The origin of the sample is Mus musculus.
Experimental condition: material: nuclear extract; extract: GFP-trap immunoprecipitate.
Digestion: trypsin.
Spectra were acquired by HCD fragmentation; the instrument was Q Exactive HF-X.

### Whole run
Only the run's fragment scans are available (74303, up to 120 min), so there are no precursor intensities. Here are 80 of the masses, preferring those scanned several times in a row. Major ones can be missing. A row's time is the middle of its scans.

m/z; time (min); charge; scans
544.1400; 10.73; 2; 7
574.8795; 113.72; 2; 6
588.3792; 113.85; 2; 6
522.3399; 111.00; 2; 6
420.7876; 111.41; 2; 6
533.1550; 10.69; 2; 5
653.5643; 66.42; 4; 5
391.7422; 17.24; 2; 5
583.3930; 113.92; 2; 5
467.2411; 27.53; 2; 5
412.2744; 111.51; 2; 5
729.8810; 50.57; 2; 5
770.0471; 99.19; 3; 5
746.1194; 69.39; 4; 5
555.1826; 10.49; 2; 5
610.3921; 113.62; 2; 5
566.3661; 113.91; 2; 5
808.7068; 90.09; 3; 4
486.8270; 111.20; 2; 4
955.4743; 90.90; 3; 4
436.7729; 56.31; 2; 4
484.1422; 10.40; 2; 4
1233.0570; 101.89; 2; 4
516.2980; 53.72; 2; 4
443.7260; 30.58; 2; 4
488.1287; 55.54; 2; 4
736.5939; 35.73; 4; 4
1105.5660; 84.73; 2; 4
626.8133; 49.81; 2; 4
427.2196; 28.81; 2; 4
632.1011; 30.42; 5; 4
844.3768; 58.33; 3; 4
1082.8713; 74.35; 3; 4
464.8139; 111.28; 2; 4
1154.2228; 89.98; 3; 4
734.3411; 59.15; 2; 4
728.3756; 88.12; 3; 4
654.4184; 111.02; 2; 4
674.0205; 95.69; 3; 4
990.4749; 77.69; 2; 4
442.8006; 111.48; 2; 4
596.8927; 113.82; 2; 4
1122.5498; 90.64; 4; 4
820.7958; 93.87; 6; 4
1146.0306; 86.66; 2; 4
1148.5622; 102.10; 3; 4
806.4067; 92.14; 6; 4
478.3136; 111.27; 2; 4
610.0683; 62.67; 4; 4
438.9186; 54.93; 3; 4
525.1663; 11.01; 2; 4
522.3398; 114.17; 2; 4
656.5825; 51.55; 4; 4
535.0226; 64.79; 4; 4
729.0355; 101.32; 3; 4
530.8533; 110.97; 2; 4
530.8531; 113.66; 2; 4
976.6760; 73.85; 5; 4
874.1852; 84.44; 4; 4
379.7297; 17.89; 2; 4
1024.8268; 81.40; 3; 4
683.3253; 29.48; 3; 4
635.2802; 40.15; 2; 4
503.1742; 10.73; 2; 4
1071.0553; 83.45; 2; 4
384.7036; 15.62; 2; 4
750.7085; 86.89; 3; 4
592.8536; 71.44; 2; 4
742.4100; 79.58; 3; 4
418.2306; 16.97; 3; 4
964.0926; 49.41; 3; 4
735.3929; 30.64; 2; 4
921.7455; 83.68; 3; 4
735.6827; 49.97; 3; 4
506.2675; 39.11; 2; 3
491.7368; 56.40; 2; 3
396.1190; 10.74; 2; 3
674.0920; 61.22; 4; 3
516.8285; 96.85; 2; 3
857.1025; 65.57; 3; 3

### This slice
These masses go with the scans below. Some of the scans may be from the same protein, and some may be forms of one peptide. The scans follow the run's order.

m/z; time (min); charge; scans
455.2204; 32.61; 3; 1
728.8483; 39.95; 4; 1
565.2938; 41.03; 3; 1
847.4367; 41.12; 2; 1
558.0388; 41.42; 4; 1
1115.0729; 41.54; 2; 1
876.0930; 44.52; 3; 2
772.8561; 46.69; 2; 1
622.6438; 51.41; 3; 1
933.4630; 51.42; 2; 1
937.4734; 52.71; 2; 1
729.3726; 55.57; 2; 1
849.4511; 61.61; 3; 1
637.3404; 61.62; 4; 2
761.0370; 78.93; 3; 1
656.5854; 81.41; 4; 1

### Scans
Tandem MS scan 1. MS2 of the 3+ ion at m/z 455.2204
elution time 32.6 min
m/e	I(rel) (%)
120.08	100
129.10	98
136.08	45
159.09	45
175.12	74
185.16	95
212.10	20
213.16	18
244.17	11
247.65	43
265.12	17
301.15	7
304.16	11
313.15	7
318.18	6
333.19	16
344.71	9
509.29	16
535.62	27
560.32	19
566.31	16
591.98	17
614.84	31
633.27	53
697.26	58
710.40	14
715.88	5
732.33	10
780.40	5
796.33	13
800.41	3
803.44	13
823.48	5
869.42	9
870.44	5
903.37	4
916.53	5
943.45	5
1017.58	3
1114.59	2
Sequences that fit:
1. KYEMDHNIWK - 0.65
Source protein: Nuclear pore complex protein Nup107 (Nup107, Q8BH74), if the peptide is right
Assigned peaks:
333.19  y2
560.32  y4
943.45  y7
129.10  y1-H2O
136.08  immonium Y
159.09  immonium W

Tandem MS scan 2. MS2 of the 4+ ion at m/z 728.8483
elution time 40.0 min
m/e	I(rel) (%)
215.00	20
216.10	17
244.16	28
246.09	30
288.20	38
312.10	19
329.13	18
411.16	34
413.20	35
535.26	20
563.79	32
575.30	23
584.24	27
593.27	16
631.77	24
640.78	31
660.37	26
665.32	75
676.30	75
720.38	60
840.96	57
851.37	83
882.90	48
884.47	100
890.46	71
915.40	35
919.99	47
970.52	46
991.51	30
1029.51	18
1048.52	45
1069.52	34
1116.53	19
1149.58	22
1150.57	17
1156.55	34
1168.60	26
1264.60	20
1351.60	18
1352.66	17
Sequences that fit:
1. KDNGEFSHHDLAPSLDTGTTEEDRLK - 0.90
Source protein: Nuclear pore complex protein Nup107 (Nup107, Q8BH74)
Assigned peaks:
660.37  y5
890.46  y7
991.51  y8
1048.52  y9
1149.58  y10
575.30  y10++
1264.60  y11
915.40  b8
584.24  b10++
640.78  b11++
1351.60  b12
676.30  b12++
631.77  b11-H2O++
413.20  int(PSLD)

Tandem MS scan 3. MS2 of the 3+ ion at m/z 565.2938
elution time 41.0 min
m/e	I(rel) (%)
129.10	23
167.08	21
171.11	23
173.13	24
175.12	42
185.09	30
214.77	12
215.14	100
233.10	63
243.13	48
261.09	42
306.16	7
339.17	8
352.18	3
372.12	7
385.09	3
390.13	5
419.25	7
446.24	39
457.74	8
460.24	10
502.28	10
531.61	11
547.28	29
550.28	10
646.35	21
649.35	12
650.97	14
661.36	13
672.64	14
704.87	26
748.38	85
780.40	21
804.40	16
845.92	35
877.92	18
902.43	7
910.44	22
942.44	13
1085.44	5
Sequences that fit:
1. TPSSFRQPFVTPSSR - 0.99
Source protein: Nuclear pore complex protein Nup107 (Nup107, Q8BH74)
Assigned peaks:
175.12  y1
446.24  y4
547.28  y5
646.35  y6
661.36  y11++
704.87  y12++
748.38  y13++
531.61  y14+++
804.40  b7
171.11  a2

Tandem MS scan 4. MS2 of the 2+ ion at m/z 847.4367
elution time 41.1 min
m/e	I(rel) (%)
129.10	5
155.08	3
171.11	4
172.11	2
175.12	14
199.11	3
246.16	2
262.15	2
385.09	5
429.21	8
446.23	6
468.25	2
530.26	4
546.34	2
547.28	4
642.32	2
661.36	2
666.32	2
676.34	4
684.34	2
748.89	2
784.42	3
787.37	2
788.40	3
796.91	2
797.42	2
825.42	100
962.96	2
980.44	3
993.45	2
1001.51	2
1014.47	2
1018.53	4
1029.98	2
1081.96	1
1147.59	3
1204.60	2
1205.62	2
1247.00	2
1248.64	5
The same neutral mass as scan 3, in a different charge state and at about the same time. Shared peaks include scan 3's y1, y4, y5 and y11++.
Sequences that fit:
1. TPSSFRQPFVTPSSR - 0.99
Source protein: Nuclear pore complex protein Nup107 (Nup107, Q8BH74)
Assigned peaks:
175.12  y1
262.15  y2
446.23  y4
547.28  y5
1018.53  y9
661.36  y11++
796.91  y14++
199.11  b2
676.34  b6
1147.59  b10
1248.64  b11
429.21  y4-NH3
530.26  y5-NH3
1001.51  y9-NH3
788.40  y14-NH3++
787.37  b7-NH3
171.11  a2
797.42  y14++ 13C

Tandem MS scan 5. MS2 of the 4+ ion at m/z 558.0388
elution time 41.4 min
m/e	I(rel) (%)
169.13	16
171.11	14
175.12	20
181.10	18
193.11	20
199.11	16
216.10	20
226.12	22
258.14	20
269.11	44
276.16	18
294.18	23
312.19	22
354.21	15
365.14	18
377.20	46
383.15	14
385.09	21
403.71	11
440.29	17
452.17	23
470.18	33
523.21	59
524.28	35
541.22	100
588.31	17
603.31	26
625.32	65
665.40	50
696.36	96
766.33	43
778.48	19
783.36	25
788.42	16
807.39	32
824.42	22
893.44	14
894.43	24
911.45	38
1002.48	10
Sequences that fit:
1. HMNSAPQKPTLLSQATFTEK - 0.99
Source protein: Nuclear pore complex protein Nup107 (Nup107, Q8BH74)
Assigned peaks:
276.16  y2
377.20  y3
625.32  y5
696.36  y6
824.42  y7
911.45  y8
269.11  b2
383.15  b3
470.18  b4
541.22  b5
766.33  b7
894.43  b8
603.31  b11++
258.14  y2-H2O
807.39  y7-NH3
403.71  y7-H2O++
893.44  y8-H2O
365.14  b3-H2O
452.17  b4-H2O
523.21  b5-H2O
171.11  int(PT-CO)
181.10  int(PT-H2O)
199.11  int(PT)
216.10  int(SQ)
226.12  int(PQ)
294.18  int(PTL-H2O)
312.19  int(PTL)
354.21  int(PQK)
440.29  int(KPTL)
665.40  int(PQKPTL)

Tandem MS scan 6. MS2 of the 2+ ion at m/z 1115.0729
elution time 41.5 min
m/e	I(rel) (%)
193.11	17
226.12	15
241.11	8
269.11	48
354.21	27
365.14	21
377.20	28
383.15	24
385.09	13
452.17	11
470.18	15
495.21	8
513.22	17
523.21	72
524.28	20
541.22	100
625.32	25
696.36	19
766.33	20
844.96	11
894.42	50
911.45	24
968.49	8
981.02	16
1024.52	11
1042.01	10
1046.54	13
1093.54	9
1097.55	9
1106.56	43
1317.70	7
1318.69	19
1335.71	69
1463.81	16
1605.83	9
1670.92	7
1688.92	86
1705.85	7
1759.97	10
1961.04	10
The same neutral mass as scan 5, at another charge and at about the same time. The peaks in common include that scan's b4, b5, b7, b8, y3, y5, y6 and y8.
Sequences that fit:
1. HMNSAPQKPTLLSQATFTEK - 0.99
Source protein: Nuclear pore complex protein Nup107 (Nup107, Q8BH74)
Assigned peaks:
377.20  y3
625.32  y5
696.36  y6
911.45  y8
1024.52  y9
1335.71  y12
1463.81  y13
1688.92  y15
844.96  y15++
1759.97  y16
1961.04  y18
981.02  y18++
1046.54  y19++
269.11  b2
383.15  b3
470.18  b4
541.22  b5
766.33  b7
894.42  b8
1318.69  b12
1705.85  b16
1042.01  b19++
1317.70  y12-H2O
1670.92  y15-H2O
365.14  b3-H2O
452.17  b4-H2O
523.21  b5-H2O
968.49  b18-H2O++
241.11  a2
513.22  a5
1106.56  p-NH3++
226.12  int(PQ)
354.21  int(PQK)

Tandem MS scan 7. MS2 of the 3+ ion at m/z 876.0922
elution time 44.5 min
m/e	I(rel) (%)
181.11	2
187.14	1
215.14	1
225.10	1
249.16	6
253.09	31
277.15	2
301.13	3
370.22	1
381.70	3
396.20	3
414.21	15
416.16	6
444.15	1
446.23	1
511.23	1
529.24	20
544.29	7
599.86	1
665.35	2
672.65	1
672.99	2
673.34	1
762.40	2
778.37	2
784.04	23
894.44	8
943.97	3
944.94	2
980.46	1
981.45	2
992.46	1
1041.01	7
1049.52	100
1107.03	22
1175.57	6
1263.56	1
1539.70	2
Sequences that fit:
1. LYHDPNVNGGTELEPVEGNPYRR - 0.90
Source protein: Nuclear pore complex protein Nup107 (Nup107, Q8BH74)
Assigned peaks:
762.40  y6
381.70  y6++
544.29  y9++
665.35  y11++
894.44  y16++
943.97  y17++
1049.52  y19++
1107.03  y20++
1175.57  y21++
784.04  y21+++
277.15  b2
414.21  b3
529.24  b4
1539.70  b14
1041.01  y19-NH3++
396.20  b3-H2O
511.23  b4-H2O
992.46  b9-H2O
249.16  a2
225.10  int(HD-CO)
253.09  int(HD)
301.13  int(YH)
416.16  int(YHD)

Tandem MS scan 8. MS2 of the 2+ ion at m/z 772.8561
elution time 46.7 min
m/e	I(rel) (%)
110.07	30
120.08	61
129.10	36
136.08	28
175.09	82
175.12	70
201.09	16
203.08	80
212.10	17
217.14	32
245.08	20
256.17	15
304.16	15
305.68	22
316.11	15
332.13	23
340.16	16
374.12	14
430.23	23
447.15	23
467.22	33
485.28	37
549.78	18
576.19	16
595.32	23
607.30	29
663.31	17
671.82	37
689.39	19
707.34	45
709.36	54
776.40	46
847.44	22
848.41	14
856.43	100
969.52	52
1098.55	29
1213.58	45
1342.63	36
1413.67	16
Sequences that fit:
1. MAEDELFNKYER - 0.99
Source protein: Nuclear pore complex protein Nup107 (Nup107, Q8BH74)
Assigned peaks:
175.12  y1
304.16  y2
467.22  y3
595.32  y4
709.36  y5
856.43  y6
969.52  y7
1098.55  y8
549.78  y8++
1213.58  y9
607.30  y9++
1342.63  y10
671.82  y10++
1413.67  y11
707.34  y11++
203.08  b2
332.13  b3
447.15  b4
576.19  b5
175.09  a2
201.09  int(AE)
245.08  int(ED)
316.11  int(AED)
374.12  int(EDE)
120.08  immonium F
136.08  immonium Y

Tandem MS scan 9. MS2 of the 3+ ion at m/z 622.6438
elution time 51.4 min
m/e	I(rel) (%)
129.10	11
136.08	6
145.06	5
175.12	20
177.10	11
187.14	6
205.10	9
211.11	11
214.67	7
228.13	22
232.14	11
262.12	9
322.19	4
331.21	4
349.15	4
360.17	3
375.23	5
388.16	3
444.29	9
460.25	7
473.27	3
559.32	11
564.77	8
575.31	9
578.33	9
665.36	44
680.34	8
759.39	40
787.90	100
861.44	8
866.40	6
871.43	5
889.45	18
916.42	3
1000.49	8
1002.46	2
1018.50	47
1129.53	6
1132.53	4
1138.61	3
Sequences that fit:
1. SGFGGMSSPVIRDAEVTR - 0.90
Source protein: Nuclear pore complex protein Nup107 (Nup107, Q8BH74)
Assigned peaks:
175.12  y1
375.23  y3
575.31  y5
578.33  y10++
665.36  y12++
759.39  y14++
787.90  y15++
861.44  y16++
145.06  b2
349.15  b4
388.16  b5-H2O
1002.46  b11-H2O
177.10  int(GF-CO)
205.10  int(GF)
262.12  int(GFG)
Likely co-fragmented peptide: VQENCIDLVGR, charge 2, m/z 623.31; its peaks: b2 228.13, y2 232.14, y3 331.21, y4 444.29, y5 559.32, y8 889.45, y9 1018.50

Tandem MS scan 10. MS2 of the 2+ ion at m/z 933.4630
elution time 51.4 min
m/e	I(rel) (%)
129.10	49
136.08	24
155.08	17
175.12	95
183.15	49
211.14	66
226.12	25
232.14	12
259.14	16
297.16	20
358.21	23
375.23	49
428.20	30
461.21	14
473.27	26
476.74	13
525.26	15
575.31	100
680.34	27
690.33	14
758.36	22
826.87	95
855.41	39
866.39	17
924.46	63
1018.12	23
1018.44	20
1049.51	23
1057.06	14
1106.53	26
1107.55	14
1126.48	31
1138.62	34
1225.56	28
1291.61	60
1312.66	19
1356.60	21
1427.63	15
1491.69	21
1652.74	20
The same neutral mass as scan 9, at another charge and at about the same time. The peaks in common include scan 9's y1, y3 and y5.
Sequences that fit:
1. SGFGGMSSPVIRDAEVTR - 0.60
Source protein: Nuclear pore complex protein Nup107 (Nup107, Q8BH74), if the peptide is right
Assigned peaks:
175.12  y1
375.23  y3
575.31  y5
1291.61  b13
1491.69  b15
259.14  y2-NH3
358.21  y3-NH3
1138.62  y10-NH3
924.46  p-H2O++

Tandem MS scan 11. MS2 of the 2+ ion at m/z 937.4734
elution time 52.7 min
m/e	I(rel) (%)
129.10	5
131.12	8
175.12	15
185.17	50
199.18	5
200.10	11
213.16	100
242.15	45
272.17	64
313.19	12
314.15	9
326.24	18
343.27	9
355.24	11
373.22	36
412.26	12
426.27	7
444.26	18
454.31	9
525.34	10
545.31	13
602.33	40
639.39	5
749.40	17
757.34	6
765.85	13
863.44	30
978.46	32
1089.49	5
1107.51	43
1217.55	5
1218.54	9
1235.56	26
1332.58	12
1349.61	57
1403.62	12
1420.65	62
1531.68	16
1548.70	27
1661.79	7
Sequences that fit:
1. VLIQANQEDNFGTATPR - 0.99
Source protein: Nuclear pore complex protein Nup107 (Nup107, Q8BH74)
Assigned peaks:
175.12  y1
272.17  y2
373.22  y3
444.26  y4
545.31  y5
602.33  y6
749.40  y7
863.44  y8
978.46  y9
1107.51  y10
1235.56  y11
1349.61  y12
1420.65  y13
1548.70  y14
1661.79  y15
213.16  b2
326.24  b3
454.31  b4
525.34  b5
639.39  b6
1089.49  y10-H2O
1217.55  y11-H2O
1218.54  y11-NH3
1332.58  y12-NH3
1403.62  y13-NH3
1531.68  y14-NH3
765.85  y14-H2O++
185.17  a2
200.10  int(QA)
242.15  int(IQ)
313.19  int(IQA)
314.15  int(QAN)
355.24  int(LIQ)

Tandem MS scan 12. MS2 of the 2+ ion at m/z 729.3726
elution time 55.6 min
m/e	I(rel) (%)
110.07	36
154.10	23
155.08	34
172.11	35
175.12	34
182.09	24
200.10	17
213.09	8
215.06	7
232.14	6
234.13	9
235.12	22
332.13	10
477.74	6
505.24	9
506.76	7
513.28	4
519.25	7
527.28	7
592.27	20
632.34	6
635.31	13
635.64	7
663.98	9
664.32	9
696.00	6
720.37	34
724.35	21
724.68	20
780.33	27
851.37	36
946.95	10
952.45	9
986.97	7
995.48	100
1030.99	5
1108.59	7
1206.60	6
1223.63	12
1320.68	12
Sequences that fit:
1. HPDISYILGTEGR - 0.99
Source protein: Nuclear pore complex protein Nup107 (Nup107, Q8BH74)
Assigned peaks:
175.12  y1
232.14  y2
519.25  y5
632.34  y6
1108.59  y10
1223.63  y11
1320.68  y12
235.12  b2
1206.60  y11-NH3
332.13  b3-H2O
720.37  p-H2O++
110.07  immonium H

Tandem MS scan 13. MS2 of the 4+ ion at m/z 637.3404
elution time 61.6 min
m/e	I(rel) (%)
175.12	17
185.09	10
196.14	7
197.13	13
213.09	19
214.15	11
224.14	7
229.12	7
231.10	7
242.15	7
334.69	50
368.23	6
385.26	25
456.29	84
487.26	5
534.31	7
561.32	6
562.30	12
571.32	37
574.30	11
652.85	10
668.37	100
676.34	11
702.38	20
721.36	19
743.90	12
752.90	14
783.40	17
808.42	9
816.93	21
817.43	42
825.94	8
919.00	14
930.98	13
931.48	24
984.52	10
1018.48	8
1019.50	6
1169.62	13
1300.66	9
Sequences that fit:
1. QLLSHMGSTRPLVTELDPDAPIR - 0.99
Source protein: Nuclear pore complex protein Nup107 (Nup107, Q8BH74)
Assigned peaks:
175.12  y1
385.26  y3
456.29  y4
571.32  y5
668.37  y6
334.69  y6++
783.40  y7
919.00  y17++
984.52  y18++
242.15  b2
825.94  b15++
721.36  b20+++
368.23  y3-NH3
224.14  b2-H2O
561.32  b5-H2O
562.30  b5-NH3
652.85  b12-NH3++
752.90  b14-NH3++
816.93  b15-H2O++
817.43  b15-NH3++
930.98  b17-H2O++
931.48  b17-NH3++
214.15  a2
185.09  int(DP-CO)
213.09  int(DP)
229.12  int(LD)
231.10  int(TE)

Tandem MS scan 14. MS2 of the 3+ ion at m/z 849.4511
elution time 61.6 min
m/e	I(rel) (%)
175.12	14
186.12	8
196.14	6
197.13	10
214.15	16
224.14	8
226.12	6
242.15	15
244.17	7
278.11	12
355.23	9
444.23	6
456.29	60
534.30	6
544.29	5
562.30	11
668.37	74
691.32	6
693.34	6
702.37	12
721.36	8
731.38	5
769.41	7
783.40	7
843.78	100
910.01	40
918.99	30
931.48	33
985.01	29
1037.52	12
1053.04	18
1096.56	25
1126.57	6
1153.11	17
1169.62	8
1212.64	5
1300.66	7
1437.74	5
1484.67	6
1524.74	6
The same neutral mass as scan 13, at another charge and at about the same time. The peaks in common include that scan's b2, y1, y4, y6, y7 and y17++.
Sequences that fit:
1. QLLSHMGSTRPLVTELDPDAPIR - 0.90
Source protein: Nuclear pore complex protein Nup107 (Nup107, Q8BH74)
Assigned peaks:
175.12  y1
456.29  y4
668.37  y6
783.40  y7
1126.57  y10
918.99  y17++
1053.04  y19++
1096.56  y20++
731.38  y20+++
1153.11  y21++
242.15  b2
355.23  b3
224.14  b2-H2O
562.30  b5-NH3
693.34  b6-NH3
702.37  b13-NH3++
931.48  b17-NH3++
1037.52  b19-NH3++
214.15  a2
843.78  p-NH3+++

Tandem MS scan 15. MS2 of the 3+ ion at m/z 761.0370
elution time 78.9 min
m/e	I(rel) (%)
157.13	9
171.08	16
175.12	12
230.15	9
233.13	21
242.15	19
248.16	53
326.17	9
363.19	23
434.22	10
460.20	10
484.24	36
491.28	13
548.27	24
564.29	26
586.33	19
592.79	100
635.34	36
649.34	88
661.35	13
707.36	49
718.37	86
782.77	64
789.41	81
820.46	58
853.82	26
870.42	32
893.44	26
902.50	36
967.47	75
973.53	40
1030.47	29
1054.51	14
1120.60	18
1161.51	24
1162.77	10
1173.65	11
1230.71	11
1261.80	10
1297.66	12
Sequences that fit:
1. IQSSLEEENMFAIAGINASEK - 0.99
Source protein: Nuclear pore complex protein Nup107 (Nup107, Q8BH74)
Assigned peaks:
363.19  y3
434.22  y4
548.27  y5
661.35  y6
718.37  y7
789.41  y8
902.50  y9
973.53  y10
1120.60  y11
242.15  b2
1030.47  b9
1161.51  b10

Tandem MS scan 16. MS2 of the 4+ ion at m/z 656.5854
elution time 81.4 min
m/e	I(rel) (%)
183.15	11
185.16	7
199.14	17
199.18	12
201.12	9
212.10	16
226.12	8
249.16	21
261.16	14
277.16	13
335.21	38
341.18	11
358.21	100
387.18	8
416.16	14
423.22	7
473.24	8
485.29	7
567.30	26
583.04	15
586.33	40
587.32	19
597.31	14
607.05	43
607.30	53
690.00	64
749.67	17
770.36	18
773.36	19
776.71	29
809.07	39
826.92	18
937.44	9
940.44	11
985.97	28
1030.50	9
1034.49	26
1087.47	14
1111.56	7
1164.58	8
Sequences that fit:
1. VVPPLDEDGRSLLSQMLHYDPNK - 0.90
Source protein: Cyclin-dependent kinase 2 (Cdk2, P97377)
Assigned peaks:
261.16  y2
358.21  y3
473.24  y4
773.36  y6
387.18  y6++
1164.58  y20++
776.71  y20+++
809.07  y21+++
607.05  y21++++
199.14  b2
341.18  y3-NH3
416.16  int(HYD)
423.22  int(PPLD)
607.30  y21++++ 13C

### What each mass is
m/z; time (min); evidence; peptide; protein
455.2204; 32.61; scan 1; KYEMDHNIWK (uncertain); Nup107, if the peptide is right
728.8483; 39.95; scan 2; KDNGEFSHHDLAPSLDTGTTEEDRLK; Nup107
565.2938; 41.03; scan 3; TPSSFRQPFVTPSSR; Nup107
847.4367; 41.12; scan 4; TPSSFRQPFVTPSSR; Nup107
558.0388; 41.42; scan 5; HMNSAPQKPTLLSQATFTEK; Nup107
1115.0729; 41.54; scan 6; HMNSAPQKPTLLSQATFTEK; Nup107
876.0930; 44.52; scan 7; LYHDPNVNGGTELEPVEGNPYRR; Nup107
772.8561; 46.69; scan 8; MAEDELFNKYER; Nup107
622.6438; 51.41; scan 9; SGFGGMSSPVIRDAEVTR; Nup107
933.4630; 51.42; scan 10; SGFGGMSSPVIRDAEVTR (uncertain); Nup107, if the peptide is right
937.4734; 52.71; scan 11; VLIQANQEDNFGTATPR; Nup107
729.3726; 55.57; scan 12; HPDISYILGTEGR; Nup107
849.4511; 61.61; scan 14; QLLSHMGSTRPLVTELDPDAPIR; Nup107
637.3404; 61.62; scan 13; QLLSHMGSTRPLVTELDPDAPIR; Nup107
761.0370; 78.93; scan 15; IQSSLEEENMFAIAGINASEK; Nup107
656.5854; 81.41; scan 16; VVPPLDEDGRSLLSQMLHYDPNK; Cdk2

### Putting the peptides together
- Scans 2, 3, 4, 5, 6, 7, 8, 9, 11, 12, 13, 14 and 15: 10 peptides of Nuclear pore complex protein Nup107 (Nup107, Q8BH74). These scans cover residues 4-21, 32-48, 55-69, 74-86, 231-251, 309-331, 384-406, 415-426, 647-672 and 767-786 of its 926 residues. Scans 1 and 10 may belong here too.